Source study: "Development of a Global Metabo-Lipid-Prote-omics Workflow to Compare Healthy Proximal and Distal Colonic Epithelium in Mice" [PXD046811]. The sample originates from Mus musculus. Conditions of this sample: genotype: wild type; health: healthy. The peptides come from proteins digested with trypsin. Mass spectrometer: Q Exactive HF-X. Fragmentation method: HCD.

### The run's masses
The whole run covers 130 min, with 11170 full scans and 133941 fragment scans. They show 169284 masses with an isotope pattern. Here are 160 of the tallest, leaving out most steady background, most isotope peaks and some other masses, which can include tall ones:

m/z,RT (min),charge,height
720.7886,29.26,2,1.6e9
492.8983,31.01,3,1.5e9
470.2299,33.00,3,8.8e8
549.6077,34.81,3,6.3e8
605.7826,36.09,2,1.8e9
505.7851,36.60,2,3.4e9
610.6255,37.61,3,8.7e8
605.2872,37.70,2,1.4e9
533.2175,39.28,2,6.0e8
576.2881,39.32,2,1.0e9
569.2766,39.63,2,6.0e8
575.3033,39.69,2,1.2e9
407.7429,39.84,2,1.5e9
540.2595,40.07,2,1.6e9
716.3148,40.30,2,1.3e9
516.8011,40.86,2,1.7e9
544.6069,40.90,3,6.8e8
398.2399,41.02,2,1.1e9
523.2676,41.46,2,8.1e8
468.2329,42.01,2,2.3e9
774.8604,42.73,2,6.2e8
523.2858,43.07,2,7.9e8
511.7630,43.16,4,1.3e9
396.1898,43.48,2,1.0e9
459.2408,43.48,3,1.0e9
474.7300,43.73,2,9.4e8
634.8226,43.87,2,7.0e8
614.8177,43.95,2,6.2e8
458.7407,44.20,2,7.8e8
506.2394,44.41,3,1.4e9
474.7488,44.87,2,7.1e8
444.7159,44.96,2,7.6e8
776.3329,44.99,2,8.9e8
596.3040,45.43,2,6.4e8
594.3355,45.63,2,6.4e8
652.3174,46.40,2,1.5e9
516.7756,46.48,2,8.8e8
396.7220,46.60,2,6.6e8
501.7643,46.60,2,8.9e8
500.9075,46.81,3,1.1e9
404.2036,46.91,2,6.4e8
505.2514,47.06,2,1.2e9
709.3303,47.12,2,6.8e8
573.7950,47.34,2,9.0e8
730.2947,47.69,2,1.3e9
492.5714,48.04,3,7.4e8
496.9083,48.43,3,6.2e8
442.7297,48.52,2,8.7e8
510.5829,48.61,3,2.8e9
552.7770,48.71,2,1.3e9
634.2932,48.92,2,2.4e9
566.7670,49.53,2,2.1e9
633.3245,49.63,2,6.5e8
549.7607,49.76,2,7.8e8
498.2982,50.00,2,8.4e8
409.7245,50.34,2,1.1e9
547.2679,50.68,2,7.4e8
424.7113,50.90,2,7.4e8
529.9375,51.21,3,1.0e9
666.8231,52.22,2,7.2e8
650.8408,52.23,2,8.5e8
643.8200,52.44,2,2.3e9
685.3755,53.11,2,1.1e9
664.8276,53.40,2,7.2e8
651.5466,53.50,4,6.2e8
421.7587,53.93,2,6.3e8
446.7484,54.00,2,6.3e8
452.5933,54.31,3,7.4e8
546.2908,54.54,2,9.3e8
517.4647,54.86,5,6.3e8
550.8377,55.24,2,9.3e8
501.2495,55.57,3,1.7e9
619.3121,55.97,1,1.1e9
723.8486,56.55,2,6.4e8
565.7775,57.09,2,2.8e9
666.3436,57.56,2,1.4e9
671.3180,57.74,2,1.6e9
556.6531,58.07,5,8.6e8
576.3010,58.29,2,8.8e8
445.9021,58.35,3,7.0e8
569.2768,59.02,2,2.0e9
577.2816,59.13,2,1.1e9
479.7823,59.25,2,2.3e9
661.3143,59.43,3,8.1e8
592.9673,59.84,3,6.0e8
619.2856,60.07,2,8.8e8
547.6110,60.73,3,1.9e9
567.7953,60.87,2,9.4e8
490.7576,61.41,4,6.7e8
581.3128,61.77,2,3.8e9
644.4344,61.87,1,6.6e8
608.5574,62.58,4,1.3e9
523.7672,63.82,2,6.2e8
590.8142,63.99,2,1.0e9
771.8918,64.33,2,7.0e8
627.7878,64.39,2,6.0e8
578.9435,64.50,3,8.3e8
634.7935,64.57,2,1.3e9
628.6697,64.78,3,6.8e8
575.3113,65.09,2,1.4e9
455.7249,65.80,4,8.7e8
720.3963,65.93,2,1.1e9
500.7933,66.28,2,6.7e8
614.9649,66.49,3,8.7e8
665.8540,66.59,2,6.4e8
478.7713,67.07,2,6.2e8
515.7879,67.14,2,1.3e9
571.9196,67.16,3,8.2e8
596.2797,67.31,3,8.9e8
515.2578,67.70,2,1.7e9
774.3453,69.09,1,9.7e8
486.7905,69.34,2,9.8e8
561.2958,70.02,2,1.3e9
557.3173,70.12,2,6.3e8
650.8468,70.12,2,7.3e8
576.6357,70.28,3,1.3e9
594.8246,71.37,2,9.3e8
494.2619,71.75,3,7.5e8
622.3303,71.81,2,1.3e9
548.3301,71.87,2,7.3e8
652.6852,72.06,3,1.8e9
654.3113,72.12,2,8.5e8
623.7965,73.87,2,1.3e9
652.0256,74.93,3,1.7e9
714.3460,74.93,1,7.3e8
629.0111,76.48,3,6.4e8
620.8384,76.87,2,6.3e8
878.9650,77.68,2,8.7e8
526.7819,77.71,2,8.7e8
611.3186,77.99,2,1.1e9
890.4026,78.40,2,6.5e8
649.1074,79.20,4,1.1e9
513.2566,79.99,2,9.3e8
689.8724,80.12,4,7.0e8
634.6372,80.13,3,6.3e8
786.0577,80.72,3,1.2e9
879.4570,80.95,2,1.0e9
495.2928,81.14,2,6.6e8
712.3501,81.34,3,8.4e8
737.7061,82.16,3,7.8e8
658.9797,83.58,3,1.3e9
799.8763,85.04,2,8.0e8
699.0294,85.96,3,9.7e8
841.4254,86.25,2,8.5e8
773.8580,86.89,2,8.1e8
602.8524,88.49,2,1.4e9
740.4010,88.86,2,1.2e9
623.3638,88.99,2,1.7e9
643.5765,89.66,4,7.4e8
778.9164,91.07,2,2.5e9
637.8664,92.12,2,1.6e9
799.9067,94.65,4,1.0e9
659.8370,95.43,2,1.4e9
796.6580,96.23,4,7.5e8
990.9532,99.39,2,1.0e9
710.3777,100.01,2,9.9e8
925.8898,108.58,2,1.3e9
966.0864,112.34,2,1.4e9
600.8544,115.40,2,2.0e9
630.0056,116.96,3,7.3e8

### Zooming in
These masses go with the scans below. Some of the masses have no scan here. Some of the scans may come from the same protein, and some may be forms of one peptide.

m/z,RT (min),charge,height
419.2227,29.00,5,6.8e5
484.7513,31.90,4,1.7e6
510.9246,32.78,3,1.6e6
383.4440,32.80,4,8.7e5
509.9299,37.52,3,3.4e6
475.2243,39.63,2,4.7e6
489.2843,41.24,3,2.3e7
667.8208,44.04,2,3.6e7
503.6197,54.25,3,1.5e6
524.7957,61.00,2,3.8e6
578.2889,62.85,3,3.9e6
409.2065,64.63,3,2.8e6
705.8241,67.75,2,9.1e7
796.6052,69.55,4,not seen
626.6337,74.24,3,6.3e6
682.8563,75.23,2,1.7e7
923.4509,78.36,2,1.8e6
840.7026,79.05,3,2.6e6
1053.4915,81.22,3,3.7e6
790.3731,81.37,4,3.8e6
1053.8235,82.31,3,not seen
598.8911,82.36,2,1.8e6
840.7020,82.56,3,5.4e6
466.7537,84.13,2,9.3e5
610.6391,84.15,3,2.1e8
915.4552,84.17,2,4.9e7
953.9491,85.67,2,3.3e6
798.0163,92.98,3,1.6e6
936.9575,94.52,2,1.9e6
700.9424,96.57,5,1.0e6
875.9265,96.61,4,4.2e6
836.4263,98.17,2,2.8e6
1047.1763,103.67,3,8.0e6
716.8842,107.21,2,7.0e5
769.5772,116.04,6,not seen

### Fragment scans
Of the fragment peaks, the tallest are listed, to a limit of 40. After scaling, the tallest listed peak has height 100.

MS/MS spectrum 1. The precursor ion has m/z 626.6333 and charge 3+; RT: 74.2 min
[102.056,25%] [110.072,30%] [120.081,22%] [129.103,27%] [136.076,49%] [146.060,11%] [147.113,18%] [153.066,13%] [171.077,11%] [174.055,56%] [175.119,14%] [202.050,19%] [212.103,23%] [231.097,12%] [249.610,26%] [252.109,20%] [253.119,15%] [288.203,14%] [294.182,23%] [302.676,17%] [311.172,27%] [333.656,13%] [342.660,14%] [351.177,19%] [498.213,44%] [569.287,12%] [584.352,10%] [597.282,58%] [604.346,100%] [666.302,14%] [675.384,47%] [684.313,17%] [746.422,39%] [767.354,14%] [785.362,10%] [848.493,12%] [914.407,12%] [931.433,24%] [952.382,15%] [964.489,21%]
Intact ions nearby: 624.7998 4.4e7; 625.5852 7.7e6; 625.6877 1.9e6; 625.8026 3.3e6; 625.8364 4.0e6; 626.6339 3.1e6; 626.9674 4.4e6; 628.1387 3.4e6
Interpretation: HNVM[Oxidation]VSTEW[Dioxidation]AAPNVFK (very likely)
Peak labels: 147.113 y1, 294.182 y2, 604.346 y5, 302.676 y5²⁺, 675.384 y6, 746.422 y7, 964.489 y8, 252.109 b2, 351.177 b3, 498.213 b4, 249.610 b4²⁺, 597.282 b5, 684.313 b6, 342.660 b6²⁺, 785.362 b7, 914.407 b8, 129.103 y1-H2O, 666.302 b6-H2O, 333.656 b6-H2O²⁺, 767.354 b7-H2O, 569.287 a5, 212.103 int(PN), 231.097 int(TE), 311.172 int(PNV), 102.056 E immonium, 110.072 H immonium, 120.081 F immonium

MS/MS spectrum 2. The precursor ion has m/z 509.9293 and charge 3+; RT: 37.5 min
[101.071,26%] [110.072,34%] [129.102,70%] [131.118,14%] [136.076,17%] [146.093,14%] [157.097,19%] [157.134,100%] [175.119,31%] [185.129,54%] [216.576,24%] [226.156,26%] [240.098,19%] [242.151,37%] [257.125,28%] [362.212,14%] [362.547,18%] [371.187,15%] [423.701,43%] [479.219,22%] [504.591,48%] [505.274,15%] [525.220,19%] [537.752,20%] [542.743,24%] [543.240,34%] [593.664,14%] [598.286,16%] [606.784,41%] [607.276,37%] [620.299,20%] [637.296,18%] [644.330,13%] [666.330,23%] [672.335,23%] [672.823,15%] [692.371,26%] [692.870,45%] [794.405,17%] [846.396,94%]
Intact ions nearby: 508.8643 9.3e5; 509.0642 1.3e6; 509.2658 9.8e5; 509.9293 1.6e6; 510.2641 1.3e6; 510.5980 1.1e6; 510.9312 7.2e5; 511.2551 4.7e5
Interpretation: ALLQQQPEDDSKR (very likely)
Peak labels: 175.119 y1, 505.274 y4, 620.299 y5, 846.396 y7, 423.701 y7²⁺, 672.335 y11²⁺, 185.129 b2, 479.219 y8-NH3²⁺, 606.784 y10-H2O²⁺, 607.276 y10-NH3²⁺, 157.134 a2, 242.151 int(LQ), 257.125 int(QQ), 101.071 Q immonium

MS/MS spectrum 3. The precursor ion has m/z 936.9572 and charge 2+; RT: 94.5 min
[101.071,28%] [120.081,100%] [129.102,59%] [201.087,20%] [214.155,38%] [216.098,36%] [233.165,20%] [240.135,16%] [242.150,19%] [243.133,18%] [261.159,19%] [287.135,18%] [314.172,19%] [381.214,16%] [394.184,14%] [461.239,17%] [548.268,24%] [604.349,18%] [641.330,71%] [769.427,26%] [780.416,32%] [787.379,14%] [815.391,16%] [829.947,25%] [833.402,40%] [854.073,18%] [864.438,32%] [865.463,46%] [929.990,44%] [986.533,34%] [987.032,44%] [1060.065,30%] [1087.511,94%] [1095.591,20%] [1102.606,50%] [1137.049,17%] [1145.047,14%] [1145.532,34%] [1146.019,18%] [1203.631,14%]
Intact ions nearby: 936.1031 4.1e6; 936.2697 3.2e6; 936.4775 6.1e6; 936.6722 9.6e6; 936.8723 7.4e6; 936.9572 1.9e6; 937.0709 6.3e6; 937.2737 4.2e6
Interpretation: WSGAM[Oxidation]HRVSAALEEANK (long shot) / [Carbamyl]-HNVMVSTEWAAPNVFK (long shot) / HNVMVSTEWAAPNVFK[Carbamyl] (long shot)
Peak labels under the best match: 261.159 y2, 461.239 y4, 129.102 y1-H2O

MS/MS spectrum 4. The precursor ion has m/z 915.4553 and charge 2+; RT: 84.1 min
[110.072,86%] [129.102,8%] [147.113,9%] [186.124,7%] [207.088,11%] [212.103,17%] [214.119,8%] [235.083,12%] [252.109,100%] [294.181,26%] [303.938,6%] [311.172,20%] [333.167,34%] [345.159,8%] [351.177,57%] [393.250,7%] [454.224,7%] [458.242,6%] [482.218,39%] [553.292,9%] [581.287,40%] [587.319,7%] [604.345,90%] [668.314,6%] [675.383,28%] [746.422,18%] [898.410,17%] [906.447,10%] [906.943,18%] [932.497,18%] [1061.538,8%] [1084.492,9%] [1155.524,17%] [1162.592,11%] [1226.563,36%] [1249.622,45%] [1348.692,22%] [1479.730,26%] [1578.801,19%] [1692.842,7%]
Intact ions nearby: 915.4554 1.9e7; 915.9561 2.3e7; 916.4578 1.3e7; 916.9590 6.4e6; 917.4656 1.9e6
Compared with scan 1, the neutral mass is about 47.98 Da lighter. The peaks in common include scan 1's b2, b3, y1, y2, y5, y6 and y7.
Interpretation: HNVMVSTEWAAPNVFK (near certain)
Peak labels: 147.113 y1, 294.181 y2, 393.250 y3, 604.345 y5, 675.383 y6, 746.422 y7, 932.497 y8, 1061.538 y9, 1162.592 y10, 1249.622 y11, 1348.692 y12, 1479.730 y13, 1578.801 y14, 1692.842 y15, 252.109 b2, 351.177 b3, 482.218 b4, 581.287 b5, 668.314 b6, 898.410 b8, 1084.492 b9, 1155.524 b10, 1226.563 b11, 129.102 y1-H2O, 587.319 y5-NH3, 458.242 y8-NH3²⁺, 235.083 b2-NH3, 333.167 b3-H2O, 454.224 a4, 553.292 a5, 906.447 parent-H2O²⁺, 906.943 parent-NH3²⁺, 186.124 int(NV-CO), 212.103 int(PN), 214.119 int(NV), 311.172 int(PNV), 345.159 int(NVM), 110.072 H immonium

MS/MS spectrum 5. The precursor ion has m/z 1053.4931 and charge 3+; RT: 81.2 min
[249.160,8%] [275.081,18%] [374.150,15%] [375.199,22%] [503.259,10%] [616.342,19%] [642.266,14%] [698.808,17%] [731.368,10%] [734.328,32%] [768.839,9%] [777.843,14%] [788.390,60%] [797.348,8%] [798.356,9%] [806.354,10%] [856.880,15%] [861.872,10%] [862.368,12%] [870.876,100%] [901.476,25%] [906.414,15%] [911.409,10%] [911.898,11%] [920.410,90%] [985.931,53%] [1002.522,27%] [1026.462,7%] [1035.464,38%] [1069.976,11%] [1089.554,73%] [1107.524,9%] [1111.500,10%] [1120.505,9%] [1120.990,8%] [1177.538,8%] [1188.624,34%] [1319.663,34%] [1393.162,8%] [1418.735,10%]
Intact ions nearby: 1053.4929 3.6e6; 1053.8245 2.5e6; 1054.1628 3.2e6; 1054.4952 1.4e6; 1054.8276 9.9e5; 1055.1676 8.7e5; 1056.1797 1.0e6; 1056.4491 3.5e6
Interpretation: C[Carbamidomethyl]NVSSLHTSHC[Carbamidomethyl]LASGEVMVSTLGDLQGNGK (near certain)
Peak labels: 375.199 y4, 503.259 y5, 616.342 y6, 731.368 y7, 788.390 y8, 901.476 y9, 1002.522 y10, 1089.554 y11, 1188.624 y12, 1319.663 y13, 1418.735 y14, 1393.162 y27²⁺, 275.081 b2, 374.150 b3, 798.356 b7, 642.266 b11²⁺, 698.808 b12²⁺, 734.328 b13²⁺, 777.843 b14²⁺, 806.354 b15²⁺, 870.876 b16²⁺, 920.410 b17²⁺, 985.931 b18²⁺, 1035.464 b19²⁺, 768.839 b14-H2O²⁺, 797.348 b15-H2O²⁺, 861.872 b16-H2O²⁺, 862.368 b16-NH3²⁺, 911.409 b17-H2O²⁺, 911.898 b17-NH3²⁺, 1026.462 b19-H2O²⁺, 1069.976 b20-H2O²⁺, 1120.505 b21-H2O²⁺, 1120.990 b21-NH3²⁺, 1177.538 b22-NH3²⁺

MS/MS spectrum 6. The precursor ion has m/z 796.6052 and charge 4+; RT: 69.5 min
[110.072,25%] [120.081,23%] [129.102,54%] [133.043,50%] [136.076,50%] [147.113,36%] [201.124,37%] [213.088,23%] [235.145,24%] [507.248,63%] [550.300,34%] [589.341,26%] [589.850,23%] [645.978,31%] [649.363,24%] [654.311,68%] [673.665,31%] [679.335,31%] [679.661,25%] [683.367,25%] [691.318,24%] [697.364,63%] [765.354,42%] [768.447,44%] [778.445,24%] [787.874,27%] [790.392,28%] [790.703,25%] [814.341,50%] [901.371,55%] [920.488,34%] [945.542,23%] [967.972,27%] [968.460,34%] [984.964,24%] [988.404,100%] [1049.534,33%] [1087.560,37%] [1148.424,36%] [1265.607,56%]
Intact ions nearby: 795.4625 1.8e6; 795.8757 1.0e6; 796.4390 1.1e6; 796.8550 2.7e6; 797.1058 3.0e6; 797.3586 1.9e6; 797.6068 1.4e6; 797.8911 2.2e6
Interpretation: LPM[Oxidation]PYLKDELHHSGWNTC[Carbamidomethyl]SSC[Carbamidomethyl]FGDSTK (very likely)
Peak labels: 147.113 y1, 507.248 y5, 654.311 y6, 814.341 y7, 901.371 y8, 988.404 y9, 1148.424 y10, 967.972 b16²⁺, 679.335 b17³⁺, 790.703 b20³⁺, 129.102 y1-H2O, 110.072 H immonium, 120.081 F immonium, 133.043 C(cam) immonium, 136.076 Y immonium

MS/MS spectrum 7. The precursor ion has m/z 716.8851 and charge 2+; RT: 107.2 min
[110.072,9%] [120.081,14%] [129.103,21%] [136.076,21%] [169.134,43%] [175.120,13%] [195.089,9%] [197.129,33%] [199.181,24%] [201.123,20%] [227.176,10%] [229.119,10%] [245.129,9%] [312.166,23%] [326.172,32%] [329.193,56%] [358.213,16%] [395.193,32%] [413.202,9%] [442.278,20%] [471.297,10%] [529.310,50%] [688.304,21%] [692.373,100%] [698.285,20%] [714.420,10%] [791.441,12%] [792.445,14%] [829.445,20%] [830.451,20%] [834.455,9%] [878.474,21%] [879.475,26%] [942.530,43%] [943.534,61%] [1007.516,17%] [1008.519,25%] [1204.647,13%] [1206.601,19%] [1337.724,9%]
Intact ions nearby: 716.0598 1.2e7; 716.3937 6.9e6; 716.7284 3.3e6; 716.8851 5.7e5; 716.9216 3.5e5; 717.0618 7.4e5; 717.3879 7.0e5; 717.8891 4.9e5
Interpretation: ILGEWWYALGPK (toss-up)
Peak labels: 834.455 y7, 1206.601 y10, 227.176 b2, 129.103 y1-H2O, 199.181 a2, 136.076 Y immonium
Probably mixed in: DLDKPFLLPVESVYSIPGR (3+), giving 175.120 y1, 229.119 b2, 329.193 y3, 442.278 y4, 529.310 y5, 692.373 y6, 791.441 y7, 829.445 b7, 878.474 y8, 942.530 b8, 1007.516 y9

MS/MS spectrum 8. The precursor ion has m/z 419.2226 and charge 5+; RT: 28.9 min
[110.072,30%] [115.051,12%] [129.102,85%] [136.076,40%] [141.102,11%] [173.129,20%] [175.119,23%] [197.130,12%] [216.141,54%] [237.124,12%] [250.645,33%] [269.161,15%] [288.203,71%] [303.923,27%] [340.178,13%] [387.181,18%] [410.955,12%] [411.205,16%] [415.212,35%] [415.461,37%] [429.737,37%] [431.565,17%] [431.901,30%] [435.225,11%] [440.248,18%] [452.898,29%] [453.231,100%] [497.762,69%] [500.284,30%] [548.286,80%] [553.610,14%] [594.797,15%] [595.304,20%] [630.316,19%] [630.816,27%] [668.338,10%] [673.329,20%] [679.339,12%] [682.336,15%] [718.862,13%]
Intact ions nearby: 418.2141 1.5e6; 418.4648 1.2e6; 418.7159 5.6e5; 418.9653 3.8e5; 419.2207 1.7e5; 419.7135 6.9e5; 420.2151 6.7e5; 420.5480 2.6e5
Interpretation: RQHSC[Carbamidomethyl]PRPAVSSTKPDIR (very likely)
Peak labels: 175.119 y1, 288.203 y2, 500.284 y4, 250.645 y4²⁺, 595.304 b10²⁺, 682.336 b12²⁺, 673.329 b12-H2O²⁺, 110.072 H immonium

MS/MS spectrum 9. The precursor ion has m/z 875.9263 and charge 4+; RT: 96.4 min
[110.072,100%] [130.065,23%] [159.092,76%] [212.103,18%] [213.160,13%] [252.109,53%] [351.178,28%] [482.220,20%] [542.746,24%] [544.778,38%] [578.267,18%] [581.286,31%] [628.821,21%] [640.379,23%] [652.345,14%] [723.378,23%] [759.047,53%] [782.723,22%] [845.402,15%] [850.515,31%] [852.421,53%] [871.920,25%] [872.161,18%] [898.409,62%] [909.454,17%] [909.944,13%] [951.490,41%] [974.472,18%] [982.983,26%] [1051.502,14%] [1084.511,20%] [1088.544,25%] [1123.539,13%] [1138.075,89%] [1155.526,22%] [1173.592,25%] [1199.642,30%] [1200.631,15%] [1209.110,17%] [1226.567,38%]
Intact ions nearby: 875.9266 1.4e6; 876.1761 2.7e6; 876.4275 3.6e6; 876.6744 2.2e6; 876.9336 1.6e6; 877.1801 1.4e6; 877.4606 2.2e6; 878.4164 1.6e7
Relative to scan 4, this peptide measures about 1670.78 Da heavier. Recurring here: that scan's b2, b3, b4, b5, b8, b10 and b11.
Interpretation: HNVMVSTEWAAPNVFKDGFNPAHVEAGLYGSR (near certain)
Peak labels: 652.345 y6, 723.378 y7, 852.421 y8, 951.490 y9, 1088.544 y10, 544.778 y10²⁺, 628.821 y12²⁺, 845.402 y16²⁺, 909.454 y17²⁺, 982.983 y18²⁺, 1138.075 y21²⁺, 759.047 y21³⁺, 1173.592 y22²⁺, 782.723 y22³⁺, 1209.110 y23²⁺, 252.109 b2, 351.178 b3, 482.220 b4, 581.286 b5, 898.409 b8, 542.746 b9²⁺, 1155.526 b10, 578.267 b10²⁺, 1226.567 b11, 974.472 y18-NH3²⁺, 212.103 int(PN), 110.072 H immonium, 159.092 W immonium

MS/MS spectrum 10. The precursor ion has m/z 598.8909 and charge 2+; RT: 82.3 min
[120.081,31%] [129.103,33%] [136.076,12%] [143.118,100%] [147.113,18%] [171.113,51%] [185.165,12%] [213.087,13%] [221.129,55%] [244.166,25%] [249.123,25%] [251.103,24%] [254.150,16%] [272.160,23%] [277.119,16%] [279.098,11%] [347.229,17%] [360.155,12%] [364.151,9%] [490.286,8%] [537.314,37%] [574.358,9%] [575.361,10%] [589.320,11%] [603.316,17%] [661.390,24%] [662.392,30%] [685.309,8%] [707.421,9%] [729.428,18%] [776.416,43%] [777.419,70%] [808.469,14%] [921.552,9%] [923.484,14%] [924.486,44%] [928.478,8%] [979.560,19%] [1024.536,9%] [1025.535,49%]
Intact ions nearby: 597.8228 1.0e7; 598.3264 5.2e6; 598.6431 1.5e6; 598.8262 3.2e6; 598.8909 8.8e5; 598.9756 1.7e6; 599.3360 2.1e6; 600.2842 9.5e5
Interpretation: KLILPGLISSR (toss-up)
Peak labels: 575.361 y5, 729.428 y7

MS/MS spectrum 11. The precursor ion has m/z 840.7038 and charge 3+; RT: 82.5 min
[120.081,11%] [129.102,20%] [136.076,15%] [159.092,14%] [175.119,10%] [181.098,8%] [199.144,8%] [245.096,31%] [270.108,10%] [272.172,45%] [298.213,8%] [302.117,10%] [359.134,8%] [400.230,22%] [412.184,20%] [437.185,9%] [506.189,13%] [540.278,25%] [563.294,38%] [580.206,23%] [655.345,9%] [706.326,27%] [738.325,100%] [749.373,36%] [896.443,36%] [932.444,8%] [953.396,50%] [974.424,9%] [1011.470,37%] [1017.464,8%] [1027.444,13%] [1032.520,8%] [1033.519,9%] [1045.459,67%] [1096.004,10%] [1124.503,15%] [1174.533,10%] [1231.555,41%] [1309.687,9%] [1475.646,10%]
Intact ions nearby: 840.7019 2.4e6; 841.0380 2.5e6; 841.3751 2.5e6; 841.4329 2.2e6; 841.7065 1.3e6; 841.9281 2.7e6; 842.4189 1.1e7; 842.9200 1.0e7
Interpretation: GTW[Dioxidation]EKPGDAAPM[Oxidation]GYDFWYQPR (toss-up) / GTW[Dioxidation]EKPGDAAP[Oxidation]MGYDFWYQPR (long shot)
Peak labels under the best match: 175.119 y1, 272.172 y2, 400.230 y3, 563.294 y4, 749.373 y5, 896.443 y6, 1011.470 y7, 1174.533 y8, 1231.555 y9, 1475.646 y11, 738.325 y11²⁺, 506.189 b4, 974.424 b9, 1045.459 b10, 706.326 y11-CH4SO²⁺, 359.134 b3-H2O, 1027.444 b10-H2O, 1124.503 b11-H2O, 1017.464 a10, 245.096 int(PM[Oxidation]), 270.108 int(PGD), 302.117 int(PM[Oxidation]G), 412.184 int(PGDAA), 580.206 int(PM[Oxidation]GYD), 120.081 F immonium, 136.076 Y immonium, 159.092 W immonium

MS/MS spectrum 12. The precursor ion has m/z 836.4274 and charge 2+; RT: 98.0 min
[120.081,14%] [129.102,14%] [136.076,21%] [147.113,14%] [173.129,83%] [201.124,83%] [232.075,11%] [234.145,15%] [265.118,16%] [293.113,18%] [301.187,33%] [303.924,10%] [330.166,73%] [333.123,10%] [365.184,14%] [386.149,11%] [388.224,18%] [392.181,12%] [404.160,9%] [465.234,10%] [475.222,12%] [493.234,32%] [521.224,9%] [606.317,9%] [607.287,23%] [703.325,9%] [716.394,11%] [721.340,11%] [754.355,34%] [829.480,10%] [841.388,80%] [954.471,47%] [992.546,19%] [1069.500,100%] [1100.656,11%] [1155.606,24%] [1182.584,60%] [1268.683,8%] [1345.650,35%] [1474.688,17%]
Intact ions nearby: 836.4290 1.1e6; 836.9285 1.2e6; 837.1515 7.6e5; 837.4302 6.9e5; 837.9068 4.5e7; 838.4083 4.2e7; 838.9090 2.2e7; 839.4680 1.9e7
Interpretation: AC[Carbamidomethyl]TALYYLSQLSPGK (near certain)
Peak labels: 147.113 y1, 301.187 y3, 388.224 y4, 716.394 y7, 829.480 y8, 992.546 y9, 1155.606 y10, 1268.683 y11, 232.075 b2, 333.123 b3, 404.160 b4, 129.102 y1-H2O, 386.149 b4-H2O, 136.076 Y immonium

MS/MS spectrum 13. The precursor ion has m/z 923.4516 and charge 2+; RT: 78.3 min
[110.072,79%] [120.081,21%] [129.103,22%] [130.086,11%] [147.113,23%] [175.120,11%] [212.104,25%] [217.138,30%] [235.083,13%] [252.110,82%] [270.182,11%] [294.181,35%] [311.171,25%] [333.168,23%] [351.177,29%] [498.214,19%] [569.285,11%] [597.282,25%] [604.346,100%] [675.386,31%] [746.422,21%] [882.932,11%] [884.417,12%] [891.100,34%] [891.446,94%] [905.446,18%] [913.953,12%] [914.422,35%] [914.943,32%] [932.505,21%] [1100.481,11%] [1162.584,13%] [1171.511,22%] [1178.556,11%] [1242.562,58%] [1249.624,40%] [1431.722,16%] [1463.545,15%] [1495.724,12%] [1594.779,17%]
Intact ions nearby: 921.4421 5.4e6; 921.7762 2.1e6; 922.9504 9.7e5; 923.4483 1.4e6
Against scan 4, this peptide measures about 15.99 Da heavier. Shared peaks include scan 4's y1, y2, y5, y6, y7, y8, y10 and y11. Moved by the same mass: that scan's b4 to 498.214, b5 to 597.282, b9 to 1100.481, b10 to 1171.511, b11 to 1242.562.
Interpretation: HNVM[Oxidation]VSTEWAAPNVFK (near certain)
Peak labels: 147.113 y1, 294.181 y2, 604.346 y5, 675.386 y6, 746.422 y7, 932.505 y8, 1162.584 y10, 1249.624 y11, 1495.724 y13, 1594.779 y14, 252.110 b2, 351.177 b3, 498.214 b4, 597.282 b5, 1100.481 b9, 1171.511 b10, 1242.562 b11, 129.103 y1-H2O, 130.086 y1-NH3, 1431.722 y13-CH4SO, 235.083 b2-NH3, 333.168 b3-H2O, 1178.556 b11-CH4SO, 569.285 a5, 914.943 parent-NH3²⁺, 212.104 int(PN), 311.171 int(PNV), 110.072 H immonium, 120.081 F immonium

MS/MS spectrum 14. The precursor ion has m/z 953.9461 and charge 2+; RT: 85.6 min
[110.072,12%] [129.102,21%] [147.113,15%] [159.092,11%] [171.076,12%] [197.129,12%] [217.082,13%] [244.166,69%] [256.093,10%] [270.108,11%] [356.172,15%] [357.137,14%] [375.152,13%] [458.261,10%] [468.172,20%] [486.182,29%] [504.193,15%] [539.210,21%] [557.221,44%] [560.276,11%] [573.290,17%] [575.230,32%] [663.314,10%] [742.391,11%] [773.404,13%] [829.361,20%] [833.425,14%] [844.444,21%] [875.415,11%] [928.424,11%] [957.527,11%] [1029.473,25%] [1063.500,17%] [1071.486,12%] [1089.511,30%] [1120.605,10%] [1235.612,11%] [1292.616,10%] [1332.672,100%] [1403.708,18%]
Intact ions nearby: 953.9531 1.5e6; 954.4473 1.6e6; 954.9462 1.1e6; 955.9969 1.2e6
Interpretation: N[Deamidated]TGTEAPDYLATVDVDPK (near certain)
Peak labels: 147.113 y1, 244.166 y2, 458.261 y4, 573.290 y5, 773.404 y7, 844.444 y8, 957.527 y9, 1235.612 y11, 1332.672 y12, 1403.708 y13, 217.082 b2, 375.152 b4, 504.193 b5, 575.230 b6, 129.102 y1-H2O, 256.093 b3-H2O, 357.137 b4-H2O, 486.182 b5-H2O, 557.221 b6-H2O, 560.276 int(PDYLA)

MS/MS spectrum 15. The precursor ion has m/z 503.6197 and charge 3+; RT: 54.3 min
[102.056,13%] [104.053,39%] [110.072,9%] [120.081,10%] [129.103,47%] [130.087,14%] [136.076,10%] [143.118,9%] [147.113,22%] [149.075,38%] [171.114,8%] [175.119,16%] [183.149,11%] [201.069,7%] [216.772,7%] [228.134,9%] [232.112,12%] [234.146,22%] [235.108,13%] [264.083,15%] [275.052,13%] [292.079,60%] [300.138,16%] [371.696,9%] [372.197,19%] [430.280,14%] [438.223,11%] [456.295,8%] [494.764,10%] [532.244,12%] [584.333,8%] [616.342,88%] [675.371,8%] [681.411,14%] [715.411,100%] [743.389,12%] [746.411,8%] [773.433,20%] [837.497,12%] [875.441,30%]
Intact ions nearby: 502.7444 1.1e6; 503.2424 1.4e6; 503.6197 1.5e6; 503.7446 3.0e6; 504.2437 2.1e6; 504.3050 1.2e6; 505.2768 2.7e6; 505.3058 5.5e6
Interpretation: [Carbamyl]-LHKVIEASEIQAK (long shot)
Peak labels: 147.113 y1, 675.371 y6, 746.411 y7, 875.441 y8, 438.223 y8²⁺, 494.764 y9²⁺, 130.087 y1-NH3, 129.103 a1, 102.056 E immonium, 110.072 H immonium

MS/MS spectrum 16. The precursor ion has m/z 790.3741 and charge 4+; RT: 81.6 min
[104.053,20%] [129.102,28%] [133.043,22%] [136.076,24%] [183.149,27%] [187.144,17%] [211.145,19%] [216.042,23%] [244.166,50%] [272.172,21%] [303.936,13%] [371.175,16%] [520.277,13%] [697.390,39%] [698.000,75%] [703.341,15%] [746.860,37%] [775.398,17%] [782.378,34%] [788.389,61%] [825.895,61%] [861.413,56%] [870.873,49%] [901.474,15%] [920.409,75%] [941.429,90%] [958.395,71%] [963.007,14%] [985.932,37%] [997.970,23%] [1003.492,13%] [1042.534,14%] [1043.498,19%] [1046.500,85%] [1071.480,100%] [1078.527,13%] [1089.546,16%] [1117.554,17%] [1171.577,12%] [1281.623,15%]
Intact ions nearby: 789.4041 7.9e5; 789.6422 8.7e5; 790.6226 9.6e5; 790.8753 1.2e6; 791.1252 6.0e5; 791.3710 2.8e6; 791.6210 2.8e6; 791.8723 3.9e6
Same neutral mass as scan 5, at another charge and at about the same time. Recurring here: that scan's b16²⁺, b17²⁺, b18²⁺, y8, y9 and y11.
Interpretation: C[Carbamidomethyl]NVSSLHTSHC[Carbamidomethyl]LASGEVMVSTLGDLQGNGK (toss-up)
Peak labels: 788.389 y8, 901.474 y9, 1089.546 y11, 870.873 b16²⁺, 920.409 b17²⁺, 985.932 b18²⁺, 129.102 y1-H2O, 133.043 a1, 104.053 M immonium

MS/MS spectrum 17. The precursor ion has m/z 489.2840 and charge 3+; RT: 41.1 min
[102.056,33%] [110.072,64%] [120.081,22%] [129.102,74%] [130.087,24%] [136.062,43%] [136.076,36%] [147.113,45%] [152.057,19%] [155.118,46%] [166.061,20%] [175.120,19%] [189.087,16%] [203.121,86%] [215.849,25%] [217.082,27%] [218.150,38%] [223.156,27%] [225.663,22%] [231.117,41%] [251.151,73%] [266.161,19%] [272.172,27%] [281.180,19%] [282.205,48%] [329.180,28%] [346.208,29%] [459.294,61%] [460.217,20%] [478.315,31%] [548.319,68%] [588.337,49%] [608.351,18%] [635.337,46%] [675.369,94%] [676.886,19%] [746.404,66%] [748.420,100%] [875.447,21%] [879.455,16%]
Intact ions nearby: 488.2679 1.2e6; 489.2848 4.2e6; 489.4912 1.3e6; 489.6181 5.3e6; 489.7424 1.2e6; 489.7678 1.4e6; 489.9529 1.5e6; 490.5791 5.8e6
Interpretation: LHKVIEASEIQAK (near certain)
Peak labels: 147.113 y1, 218.150 y2, 346.208 y3, 459.294 y4, 588.337 y5, 675.369 y6, 746.404 y7, 875.447 y8, 608.351 y11²⁺, 676.886 y12²⁺, 251.151 b2, 478.315 b4, 129.102 y1-H2O, 130.087 y1-NH3, 329.180 y3-NH3, 223.156 a2, 189.087 int(SE-CO), 217.082 int(SE), 266.161 int(HK), 102.056 E immonium, 110.072 H immonium

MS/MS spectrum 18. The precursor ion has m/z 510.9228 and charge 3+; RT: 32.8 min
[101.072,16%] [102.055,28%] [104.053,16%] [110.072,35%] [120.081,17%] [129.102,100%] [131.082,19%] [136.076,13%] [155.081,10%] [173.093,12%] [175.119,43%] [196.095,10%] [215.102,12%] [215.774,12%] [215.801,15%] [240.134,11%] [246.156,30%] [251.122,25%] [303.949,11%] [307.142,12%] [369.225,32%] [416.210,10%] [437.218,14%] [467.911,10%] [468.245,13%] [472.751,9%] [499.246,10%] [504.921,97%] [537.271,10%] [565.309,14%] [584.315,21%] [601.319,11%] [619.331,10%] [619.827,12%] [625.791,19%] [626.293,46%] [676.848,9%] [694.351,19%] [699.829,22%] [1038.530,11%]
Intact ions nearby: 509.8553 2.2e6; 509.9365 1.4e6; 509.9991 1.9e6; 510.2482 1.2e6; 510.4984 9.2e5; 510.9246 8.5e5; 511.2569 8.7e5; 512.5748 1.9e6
Interpretation: EAEKELHEKFDR (near certain)
Peak labels: 175.119 y1, 437.218 y3, 565.309 y4, 694.351 y5, 416.210 y6²⁺, 472.751 y7²⁺, 537.271 y8²⁺, 601.319 y9²⁺, 467.911 y11³⁺, 102.055 a1, 173.093 a2, 504.921 parent-H2O³⁺, 110.072 H immonium, 120.081 F immonium, 468.245 y11³⁺ iso1

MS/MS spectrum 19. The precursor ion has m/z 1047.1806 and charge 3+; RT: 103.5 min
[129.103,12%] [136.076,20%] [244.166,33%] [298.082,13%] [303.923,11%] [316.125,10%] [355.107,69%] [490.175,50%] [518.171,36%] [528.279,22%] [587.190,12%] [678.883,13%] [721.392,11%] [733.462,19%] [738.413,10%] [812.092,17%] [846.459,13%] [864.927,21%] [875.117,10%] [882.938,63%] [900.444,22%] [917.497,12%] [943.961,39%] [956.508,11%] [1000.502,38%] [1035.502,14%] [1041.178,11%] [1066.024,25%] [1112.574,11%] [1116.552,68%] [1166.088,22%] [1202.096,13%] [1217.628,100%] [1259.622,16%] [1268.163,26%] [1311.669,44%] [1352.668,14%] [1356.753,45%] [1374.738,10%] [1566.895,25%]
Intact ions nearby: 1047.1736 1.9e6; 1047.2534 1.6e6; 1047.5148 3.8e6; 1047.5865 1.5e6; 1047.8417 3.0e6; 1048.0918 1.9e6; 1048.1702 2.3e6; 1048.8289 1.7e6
Interpretation: C[Pyro-carbamidomethyl]GPGYSTPLEAMKGPREEIVYLPC[Carbamidomethyl]IYR (long shot)
Peak labels: 1112.574 y18²⁺, 1217.628 y20²⁺, 1268.163 y21²⁺, 1311.669 y22²⁺, 298.082 b3, 355.107 b4, 518.171 b5, 1259.622 y21-NH3²⁺, 587.190 b6-H2O, 490.175 a5, 1041.178 parent-H2O³⁺, 528.279 int(REEI), 136.076 Y immonium

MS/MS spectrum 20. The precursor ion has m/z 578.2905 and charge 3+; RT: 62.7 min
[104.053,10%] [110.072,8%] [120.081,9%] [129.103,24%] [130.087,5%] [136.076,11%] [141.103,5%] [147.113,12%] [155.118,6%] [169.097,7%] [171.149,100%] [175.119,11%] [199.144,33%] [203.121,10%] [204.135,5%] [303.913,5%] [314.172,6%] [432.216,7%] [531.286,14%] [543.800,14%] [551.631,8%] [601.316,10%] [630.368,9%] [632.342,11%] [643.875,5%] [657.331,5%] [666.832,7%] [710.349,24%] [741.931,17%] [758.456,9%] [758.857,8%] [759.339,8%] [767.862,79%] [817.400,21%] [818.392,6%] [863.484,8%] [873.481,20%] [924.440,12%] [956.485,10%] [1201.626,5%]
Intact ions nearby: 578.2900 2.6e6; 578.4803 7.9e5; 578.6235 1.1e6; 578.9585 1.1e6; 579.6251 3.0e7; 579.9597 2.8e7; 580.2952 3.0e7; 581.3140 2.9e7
Interpretation: VVDSMDNVDKVVQER (near certain)
Peak labels: 175.119 y1, 432.216 y3, 531.286 y4, 630.368 y5, 758.456 y6, 873.481 y7, 543.800 y9²⁺, 1201.626 y10, 601.316 y10²⁺, 666.832 y11²⁺, 710.349 y12²⁺, 767.862 y13²⁺, 817.400 y14²⁺, 199.144 b2, 314.172 b3, 758.857 y13-H2O²⁺, 759.339 y13-NH3²⁺, 171.149 a2, 104.053 M immonium

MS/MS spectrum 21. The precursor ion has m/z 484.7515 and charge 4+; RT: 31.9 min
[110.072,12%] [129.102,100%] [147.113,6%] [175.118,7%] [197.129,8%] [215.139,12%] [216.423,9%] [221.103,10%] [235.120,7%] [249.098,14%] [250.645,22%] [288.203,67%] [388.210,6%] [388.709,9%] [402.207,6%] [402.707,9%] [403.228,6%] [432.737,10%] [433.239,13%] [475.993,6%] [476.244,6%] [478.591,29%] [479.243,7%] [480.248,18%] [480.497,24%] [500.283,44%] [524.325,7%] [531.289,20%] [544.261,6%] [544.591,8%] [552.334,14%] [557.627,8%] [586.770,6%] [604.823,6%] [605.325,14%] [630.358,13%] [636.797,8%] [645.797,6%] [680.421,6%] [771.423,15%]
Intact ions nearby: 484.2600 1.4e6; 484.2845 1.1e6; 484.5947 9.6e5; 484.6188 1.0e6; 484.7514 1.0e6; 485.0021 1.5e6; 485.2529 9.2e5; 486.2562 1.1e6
Against scan 8, the neutral mass is about 156.10 Da lighter. The peaks in common include that scan's y1, y2, y4 and y4²⁺.
Interpretation: QHSC[Carbamidomethyl]PRPAVSSTKPDIR (very likely)
Peak labels: 175.118 y1, 288.203 y2, 403.228 y3, 500.283 y4, 250.645 y4²⁺, 557.627 y15³⁺, 249.098 b2-NH3, 480.248 parent-H2O⁴⁺, 480.497 parent-NH3⁴⁺, 110.072 H immonium

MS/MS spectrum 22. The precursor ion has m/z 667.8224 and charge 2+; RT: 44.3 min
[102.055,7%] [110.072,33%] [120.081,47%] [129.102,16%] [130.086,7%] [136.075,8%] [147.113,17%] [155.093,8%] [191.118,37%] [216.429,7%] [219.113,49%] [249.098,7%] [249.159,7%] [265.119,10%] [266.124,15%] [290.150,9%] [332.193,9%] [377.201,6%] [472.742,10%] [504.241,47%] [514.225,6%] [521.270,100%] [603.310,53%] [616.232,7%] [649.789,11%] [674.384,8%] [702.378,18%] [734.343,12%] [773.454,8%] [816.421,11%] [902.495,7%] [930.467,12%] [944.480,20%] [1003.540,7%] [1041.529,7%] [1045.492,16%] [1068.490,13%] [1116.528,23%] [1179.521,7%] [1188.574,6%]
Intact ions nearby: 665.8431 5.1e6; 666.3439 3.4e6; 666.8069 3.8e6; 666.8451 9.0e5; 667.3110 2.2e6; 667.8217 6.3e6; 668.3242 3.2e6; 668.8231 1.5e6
Interpretation: DSETEVEELRK (very likely)
Peak labels: 147.113 y1, 674.384 y5, 773.454 y6, 902.495 y7, 1003.540 y8, 129.102 y1-H2O, 130.086 y1-NH3, 102.055 E immonium

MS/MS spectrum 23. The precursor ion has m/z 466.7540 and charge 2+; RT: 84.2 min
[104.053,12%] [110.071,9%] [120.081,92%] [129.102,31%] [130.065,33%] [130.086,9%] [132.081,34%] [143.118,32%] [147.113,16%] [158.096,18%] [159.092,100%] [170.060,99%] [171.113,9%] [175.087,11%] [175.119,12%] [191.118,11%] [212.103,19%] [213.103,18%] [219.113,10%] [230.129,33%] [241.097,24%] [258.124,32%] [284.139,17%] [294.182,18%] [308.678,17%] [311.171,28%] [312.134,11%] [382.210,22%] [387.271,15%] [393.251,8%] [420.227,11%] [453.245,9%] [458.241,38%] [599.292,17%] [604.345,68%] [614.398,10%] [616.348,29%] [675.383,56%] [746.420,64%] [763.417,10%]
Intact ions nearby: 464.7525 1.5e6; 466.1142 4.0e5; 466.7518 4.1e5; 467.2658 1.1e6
Relative to scan 4, this peptide measures about 897.40 Da lighter. Shared peaks include that scan's y1, y2, y3, y5, y6 and y7. Moved by the same mass: scan 4's b10 to 258.124 (b2 here).
Interpretation: WAAPNVFK (near certain)
Peak labels: 147.113 y1, 294.182 y2, 393.251 y3, 604.345 y5, 675.383 y6, 746.420 y7, 258.124 b2, 129.102 y1-H2O, 130.086 y1-NH3, 230.129 a2, 458.241 parent-NH3²⁺, 212.103 int(PN), 311.171 int(PNV), 382.210 int(APNV), 120.081 F immonium, 159.092 W immonium

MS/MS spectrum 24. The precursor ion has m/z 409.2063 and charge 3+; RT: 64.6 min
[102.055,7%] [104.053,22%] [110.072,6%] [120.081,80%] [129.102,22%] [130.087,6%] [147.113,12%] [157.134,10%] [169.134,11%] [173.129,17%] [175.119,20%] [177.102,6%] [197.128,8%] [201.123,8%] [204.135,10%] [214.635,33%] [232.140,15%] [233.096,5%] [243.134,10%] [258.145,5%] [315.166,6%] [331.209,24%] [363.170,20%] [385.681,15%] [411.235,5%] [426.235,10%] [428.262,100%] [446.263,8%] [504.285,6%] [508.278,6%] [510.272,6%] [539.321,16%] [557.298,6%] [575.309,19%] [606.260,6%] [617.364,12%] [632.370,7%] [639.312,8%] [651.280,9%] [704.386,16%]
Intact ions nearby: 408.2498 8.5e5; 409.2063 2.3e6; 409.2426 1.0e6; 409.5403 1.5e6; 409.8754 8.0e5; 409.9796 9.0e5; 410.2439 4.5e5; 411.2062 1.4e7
Interpretation: MEKDFFPVGR (near certain)
Peak labels: 175.119 y1, 232.140 y2, 331.209 y3, 428.262 y4, 214.635 y4²⁺, 651.280 b5, 411.235 y4-NH3, 233.096 a2, 169.134 int(PV-CO), 197.128 int(PV), 258.145 int(EK), 102.055 E immonium, 104.053 M immonium, 120.081 F immonium

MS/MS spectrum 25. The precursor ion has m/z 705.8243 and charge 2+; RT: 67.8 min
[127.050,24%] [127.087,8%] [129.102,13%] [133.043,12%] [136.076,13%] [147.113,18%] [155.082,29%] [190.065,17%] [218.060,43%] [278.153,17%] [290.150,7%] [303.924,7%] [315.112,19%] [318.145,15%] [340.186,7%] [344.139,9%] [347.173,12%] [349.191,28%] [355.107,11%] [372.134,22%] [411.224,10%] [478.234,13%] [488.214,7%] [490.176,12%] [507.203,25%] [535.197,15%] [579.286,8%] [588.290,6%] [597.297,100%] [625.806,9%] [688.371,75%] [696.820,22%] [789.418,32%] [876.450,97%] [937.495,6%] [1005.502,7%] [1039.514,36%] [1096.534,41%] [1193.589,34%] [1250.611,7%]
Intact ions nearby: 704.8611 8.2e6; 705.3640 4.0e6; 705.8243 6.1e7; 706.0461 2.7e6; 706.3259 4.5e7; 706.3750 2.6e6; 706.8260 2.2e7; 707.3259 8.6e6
Interpretation: C[Carbamidomethyl]GPGYSTPLEAMK (near certain)
Peak labels: 147.113 y1, 278.153 y2, 349.191 y3, 478.234 y4, 688.371 y6, 789.418 y7, 876.450 y8, 1039.514 y9, 1096.534 y10, 1193.589 y11, 597.297 y11²⁺, 1250.611 y12, 625.806 y12²⁺, 218.060 b2, 315.112 b3, 372.134 b4, 535.197 b5, 129.102 y1-H2O, 588.290 y11-H2O²⁺, 133.043 a1, 190.065 a2, 344.139 a4, 507.203 a5, 696.820 parent-H2O²⁺, 127.087 int(GP-CO), 155.082 int(GP), 318.145 int(PGY), 340.186 int(PLE), 411.224 int(PLEA), 136.076 Y immonium

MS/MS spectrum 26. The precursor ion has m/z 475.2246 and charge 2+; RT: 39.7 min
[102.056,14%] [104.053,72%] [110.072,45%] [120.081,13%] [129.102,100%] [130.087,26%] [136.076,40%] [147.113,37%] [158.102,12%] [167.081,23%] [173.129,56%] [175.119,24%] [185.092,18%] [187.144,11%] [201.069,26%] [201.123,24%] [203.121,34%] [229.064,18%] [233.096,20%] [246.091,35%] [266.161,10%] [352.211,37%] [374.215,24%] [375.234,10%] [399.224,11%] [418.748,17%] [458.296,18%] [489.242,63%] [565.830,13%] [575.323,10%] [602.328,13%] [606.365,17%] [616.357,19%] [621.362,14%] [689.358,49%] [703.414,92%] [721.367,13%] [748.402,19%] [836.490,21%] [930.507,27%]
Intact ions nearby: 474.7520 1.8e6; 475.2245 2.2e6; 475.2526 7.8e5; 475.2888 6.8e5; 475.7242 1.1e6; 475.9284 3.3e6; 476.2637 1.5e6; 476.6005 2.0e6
Interpretation: EMSIDQAR (near certain)
Peak labels: 175.119 y1, 374.215 y3, 489.242 y4, 602.328 y5, 689.358 y6, 102.056 a1, 233.096 a2, 104.053 M immonium

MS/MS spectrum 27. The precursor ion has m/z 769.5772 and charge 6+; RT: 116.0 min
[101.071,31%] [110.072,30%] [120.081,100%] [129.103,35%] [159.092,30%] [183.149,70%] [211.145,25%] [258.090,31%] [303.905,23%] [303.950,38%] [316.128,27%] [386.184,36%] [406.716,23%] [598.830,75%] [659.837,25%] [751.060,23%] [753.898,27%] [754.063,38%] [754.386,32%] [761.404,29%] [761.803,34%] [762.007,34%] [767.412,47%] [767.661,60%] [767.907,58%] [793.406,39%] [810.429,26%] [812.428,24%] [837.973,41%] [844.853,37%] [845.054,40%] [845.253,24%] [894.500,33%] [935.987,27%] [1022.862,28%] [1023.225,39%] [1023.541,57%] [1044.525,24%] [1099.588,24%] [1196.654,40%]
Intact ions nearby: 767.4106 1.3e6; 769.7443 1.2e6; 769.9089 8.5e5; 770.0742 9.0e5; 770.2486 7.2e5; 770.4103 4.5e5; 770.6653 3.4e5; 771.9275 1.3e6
Interpretation: QANLVHFPPGFQPIPC[Carbamidomethyl]KPLFFDLALNHVAFPPLEDKLEQK (toss-up)
Peak labels: 1099.588 y9, 1196.654 y10, 598.830 y10²⁺, 894.500 y23³⁺, 1022.862 y26³⁺, 810.429 b7, 129.103 y1-H2O, 793.406 b7-NH3, 1044.525 b10-NH3, 659.837 b12-H2O²⁺, 101.071 a1, 386.184 int(PC[Carbamidomethyl]K), 110.072 H immonium, 120.081 F immonium

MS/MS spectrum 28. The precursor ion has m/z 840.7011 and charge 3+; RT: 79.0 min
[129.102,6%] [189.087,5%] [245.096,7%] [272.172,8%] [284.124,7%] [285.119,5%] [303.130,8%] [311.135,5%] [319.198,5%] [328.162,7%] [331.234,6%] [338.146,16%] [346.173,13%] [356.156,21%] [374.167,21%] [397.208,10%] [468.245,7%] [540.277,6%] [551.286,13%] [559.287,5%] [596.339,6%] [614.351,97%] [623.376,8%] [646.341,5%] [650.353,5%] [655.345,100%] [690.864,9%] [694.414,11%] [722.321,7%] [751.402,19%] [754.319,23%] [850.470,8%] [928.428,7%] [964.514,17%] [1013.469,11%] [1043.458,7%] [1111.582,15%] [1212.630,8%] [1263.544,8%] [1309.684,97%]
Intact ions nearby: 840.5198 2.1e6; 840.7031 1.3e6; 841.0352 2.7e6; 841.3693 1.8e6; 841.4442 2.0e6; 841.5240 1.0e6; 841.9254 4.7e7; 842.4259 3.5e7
Interpretation: GTWEKPGDAAPM[Oxidation]GYDFW[Dioxidation]YQPR (long shot) / GTWEKPGDAAP[Oxidation]MGYDFW[Dioxidation]YQPR (long shot)
Peak labels under the best match: 272.172 y2, 928.428 y6, 1043.458 y7, 1263.544 y9, 754.319 y11²⁺, 1013.469 b10, 722.321 y11-CH4SO²⁺

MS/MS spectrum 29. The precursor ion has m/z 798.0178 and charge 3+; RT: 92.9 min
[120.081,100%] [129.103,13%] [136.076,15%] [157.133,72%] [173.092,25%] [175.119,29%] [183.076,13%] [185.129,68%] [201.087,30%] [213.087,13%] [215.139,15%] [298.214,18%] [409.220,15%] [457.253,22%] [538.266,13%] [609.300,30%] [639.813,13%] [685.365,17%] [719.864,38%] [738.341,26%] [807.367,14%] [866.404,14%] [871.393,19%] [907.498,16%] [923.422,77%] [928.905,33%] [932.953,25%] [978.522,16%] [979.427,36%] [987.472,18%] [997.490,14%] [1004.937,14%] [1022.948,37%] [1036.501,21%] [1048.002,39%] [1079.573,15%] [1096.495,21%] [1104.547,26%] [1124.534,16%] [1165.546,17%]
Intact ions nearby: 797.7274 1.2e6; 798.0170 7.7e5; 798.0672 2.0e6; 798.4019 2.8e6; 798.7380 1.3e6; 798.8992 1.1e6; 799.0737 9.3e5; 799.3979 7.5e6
Interpretation: EAFSTDEC[Carbamidomethyl]SIQHC[Carbamidomethyl]LYQFTR (very likely)
Peak labels: 175.119 y1, 987.472 y7, 1124.534 y8, 871.393 y13²⁺, 928.905 y14²⁺, 979.427 y15²⁺, 1022.948 y16²⁺, 201.087 b2, 183.076 b2-H2O, 173.092 a2, 120.081 F immonium, 136.076 Y immonium

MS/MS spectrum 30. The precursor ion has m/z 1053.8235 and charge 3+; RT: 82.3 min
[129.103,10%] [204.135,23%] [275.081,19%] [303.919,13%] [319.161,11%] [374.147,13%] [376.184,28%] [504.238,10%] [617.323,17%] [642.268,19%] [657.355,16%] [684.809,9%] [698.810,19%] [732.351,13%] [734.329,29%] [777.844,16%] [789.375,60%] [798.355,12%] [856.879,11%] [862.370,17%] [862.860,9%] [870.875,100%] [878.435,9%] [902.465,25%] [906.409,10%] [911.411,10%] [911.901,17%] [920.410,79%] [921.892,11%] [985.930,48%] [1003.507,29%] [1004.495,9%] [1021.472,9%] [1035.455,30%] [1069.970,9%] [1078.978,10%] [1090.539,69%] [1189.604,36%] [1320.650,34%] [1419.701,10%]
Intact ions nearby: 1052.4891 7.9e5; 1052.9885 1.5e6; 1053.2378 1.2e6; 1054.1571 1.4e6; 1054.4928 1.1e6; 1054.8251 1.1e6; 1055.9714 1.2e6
Against scan 5, this peptide measures about 0.99 Da heavier. Shared peaks include scan 5's b11²⁺, b12²⁺, b13²⁺, b14²⁺, b16²⁺, b17²⁺, b18²⁺ and b19²⁺. Shifted by that mass: scan 5's y4 to 376.184, y5 to 504.238, y6 to 617.323, y7 to 732.351, y8 to 789.375.
Interpretation: C[Carbamidomethyl]NVSSLHTSHC[Carbamidomethyl]LASGEVMVSTLGDLQGN[Deamidated]GK (near certain)
Peak labels: 204.135 y2, 319.161 y3, 376.184 y4, 504.238 y5, 617.323 y6, 732.351 y7, 789.375 y8, 902.465 y9, 1003.507 y10, 1090.539 y11, 1189.604 y12, 1320.650 y13, 1419.701 y14, 275.081 b2, 374.147 b3, 798.355 b7, 642.268 b11²⁺, 698.810 b12²⁺, 734.329 b13²⁺, 777.844 b14²⁺, 870.875 b16²⁺, 920.410 b17²⁺, 985.930 b18²⁺, 1035.455 b19²⁺, 1078.978 b20²⁺, 129.103 y1-H2O, 862.370 b16-NH3²⁺, 911.411 b17-H2O²⁺, 911.901 b17-NH3²⁺, 1069.970 b20-H2O²⁺

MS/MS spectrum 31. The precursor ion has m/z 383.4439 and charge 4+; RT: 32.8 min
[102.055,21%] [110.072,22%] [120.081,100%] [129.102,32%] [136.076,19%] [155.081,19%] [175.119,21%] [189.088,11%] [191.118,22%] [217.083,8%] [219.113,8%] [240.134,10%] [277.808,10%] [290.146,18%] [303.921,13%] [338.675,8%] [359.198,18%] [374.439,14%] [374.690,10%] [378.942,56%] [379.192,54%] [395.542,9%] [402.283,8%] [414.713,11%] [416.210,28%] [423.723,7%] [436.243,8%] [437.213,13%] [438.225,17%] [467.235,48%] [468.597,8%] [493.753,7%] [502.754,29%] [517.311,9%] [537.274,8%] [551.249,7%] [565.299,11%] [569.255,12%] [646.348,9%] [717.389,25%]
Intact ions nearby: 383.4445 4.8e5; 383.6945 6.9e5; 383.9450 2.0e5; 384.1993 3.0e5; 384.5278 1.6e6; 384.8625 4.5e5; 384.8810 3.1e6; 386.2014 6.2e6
The same neutral mass as scan 18, in a different charge state and at about the same time. Recurring here: that scan's y1, y3, y6²⁺ and y8²⁺.
Interpretation: EAEKELHEKFDR (near certain)
Peak labels: 175.119 y1, 290.146 y2, 437.213 y3, 219.113 y3²⁺, 416.210 y6²⁺, 277.808 y6³⁺, 537.274 y8²⁺, 338.675 y5-H2O²⁺, 569.255 b5-H2O, 102.055 a1, 378.942 parent-H2O⁴⁺, 379.192 parent-NH3⁴⁺, 110.072 H immonium, 120.081 F immonium

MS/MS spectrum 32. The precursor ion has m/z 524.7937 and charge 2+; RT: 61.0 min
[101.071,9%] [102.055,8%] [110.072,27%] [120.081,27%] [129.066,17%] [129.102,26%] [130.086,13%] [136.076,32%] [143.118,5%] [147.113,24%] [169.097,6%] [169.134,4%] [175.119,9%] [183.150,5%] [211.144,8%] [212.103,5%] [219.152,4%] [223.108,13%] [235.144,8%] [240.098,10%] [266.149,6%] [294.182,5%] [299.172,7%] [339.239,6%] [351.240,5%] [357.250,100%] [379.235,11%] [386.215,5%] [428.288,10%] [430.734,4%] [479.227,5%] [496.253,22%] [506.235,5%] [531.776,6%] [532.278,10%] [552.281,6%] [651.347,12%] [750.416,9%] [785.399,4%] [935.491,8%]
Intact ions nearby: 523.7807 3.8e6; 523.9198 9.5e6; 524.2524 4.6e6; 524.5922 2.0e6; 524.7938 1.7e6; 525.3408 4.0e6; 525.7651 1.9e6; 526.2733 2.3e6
Interpretation: LGQVVDYVR (near certain)
Peak labels: 175.119 y1, 552.281 y4, 651.347 y5, 750.416 y6, 935.491 y8, 299.172 b3, 430.734 y7-H2O²⁺, 143.118 a2, 101.071 Q immonium, 136.076 Y immonium

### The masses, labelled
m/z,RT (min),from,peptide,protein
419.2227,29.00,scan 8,RQHSC[Carbamidomethyl]PRPAVSSTKPDIR,Ncbp3
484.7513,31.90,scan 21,QHSC[Carbamidomethyl]PRPAVSSTKPDIR,Ncbp3
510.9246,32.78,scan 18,EAEKELHEKFDR,Septin6
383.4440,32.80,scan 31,EAEKELHEKFDR,Septin6
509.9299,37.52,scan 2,ALLQQQPEDDSKR,Srp68
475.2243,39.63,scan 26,EMSIDQAR,Slc12a2
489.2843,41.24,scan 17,LHKVIEASEIQAK,Selenbp1 (or a close relative)
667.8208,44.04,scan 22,DSETEVEELRK,Oxr1
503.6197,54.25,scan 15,[Carbamyl]-LHKVIEASEIQAK (only a guess),"Selenbp1 (or a close relative), if the peptide is right"
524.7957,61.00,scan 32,LGQVVDYVR,Usp16
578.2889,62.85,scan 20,VVDSMDNVDKVVQER,Mrpl47
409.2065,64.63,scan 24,MEKDFFPVGR,Cryzl1
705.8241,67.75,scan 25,C[Carbamidomethyl]GPGYSTPLEAMK,Selenbp1
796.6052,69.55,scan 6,LPM[Oxidation]PYLKDELHHSGWNTC[Carbamidomethyl]SSC[Carbamidomethyl]FGDSTK,Selenbp1 (or a close relative)
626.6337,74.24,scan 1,HNVM[Oxidation]VSTEW[Dioxidation]AAPNVFK,Selenbp1 (or a close relative)
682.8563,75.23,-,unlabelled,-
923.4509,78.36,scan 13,HNVM[Oxidation]VSTEWAAPNVFK,Selenbp1 (or a close relative)
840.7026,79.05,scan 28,GTWEKPGDAAPM[Oxidation]GYDFW[Dioxidation]YQPR (only a guess),"Selenbp1, if the peptide is right"
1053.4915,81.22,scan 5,C[Carbamidomethyl]NVSSLHTSHC[Carbamidomethyl]LASGEVMVSTLGDLQGNGK,Selenbp1
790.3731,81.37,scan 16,C[Carbamidomethyl]NVSSLHTSHC[Carbamidomethyl]LASGEVMVSTLGDLQGNGK (uncertain),"Selenbp1, if the peptide is right"
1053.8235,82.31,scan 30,C[Carbamidomethyl]NVSSLHTSHC[Carbamidomethyl]LASGEVMVSTLGDLQGN[Deamidated]GK,Selenbp1
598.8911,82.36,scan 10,KLILPGLISSR (uncertain),"Selenbp1 (or a close relative), if the peptide is right"
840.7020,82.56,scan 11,GTW[Dioxidation]EKPGDAAPM[Oxidation]GYDFWYQPR (site uncertain),Selenbp1
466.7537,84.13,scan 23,WAAPNVFK,Selenbp1 (or a close relative)
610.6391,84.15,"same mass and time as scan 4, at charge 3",HNVMVSTEWAAPNVFK,Selenbp1 (or a close relative)
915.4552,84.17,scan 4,HNVMVSTEWAAPNVFK,Selenbp1 (or a close relative)
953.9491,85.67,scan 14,N[Deamidated]TGTEAPDYLATVDVDPK,Selenbp1 (or a close relative)
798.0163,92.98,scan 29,EAFSTDEC[Carbamidomethyl]SIQHC[Carbamidomethyl]LYQFTR,Usp16
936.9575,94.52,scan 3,WSGAM[Oxidation]HRVSAALEEANK (only a guess),-
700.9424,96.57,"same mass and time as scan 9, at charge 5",HNVMVSTEWAAPNVFKDGFNPAHVEAGLYGSR,Selenbp1 (or a close relative)
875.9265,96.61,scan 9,HNVMVSTEWAAPNVFKDGFNPAHVEAGLYGSR,Selenbp1 (or a close relative)
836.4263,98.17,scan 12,AC[Carbamidomethyl]TALYYLSQLSPGK,Cryzl1
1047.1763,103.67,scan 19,C[Pyro-carbamidomethyl]GPGYSTPLEAMKGPREEIVYLPC[Carbamidomethyl]IYR (only a guess),"Selenbp1, if the peptide is right"
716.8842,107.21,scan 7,ILGEWWYALGPK (uncertain),"Cic, if the peptide is right"
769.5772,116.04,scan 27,QANLVHFPPGFQPIPC[Carbamidomethyl]KPLFFDLALNHVAFPPLEDKLEQK (uncertain),"Srp68, if the peptide is right"

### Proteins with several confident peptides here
- Scans 1, 4, 5, 6, 9, 11, 13, 14, 17, 23, 25 and 30: 9 peptides of Methanethiol oxidase (Selenbp1, P17563). These scans cover residues 8-20, 35-52, 63-89, 118-160 and 175-227 of its 472 residues. 6 of the peptides could also come from a close relative. Scans 10, 15, 16, 19 and 28 may belong here too.
- Scans 8 and 21: 2 peptides of Nuclear cap-binding protein subunit 3 (Ncbp3, Q8BZR9). These scans cover residues 469-486 of its 615 residues.
- Scans 12 and 24: 2 peptides of Quinone oxidoreductase-like protein 1 (Cryzl1, Q921W4). These scans cover residues 55-64 and 132-146 of its 348 residues.
- Scans 29 and 32: 2 peptides of Ubiquitin carboxyl-terminal hydrolase 16 (Usp16, Q99LG0). These scans cover residues 130-138 and 625-643 of its 825 residues.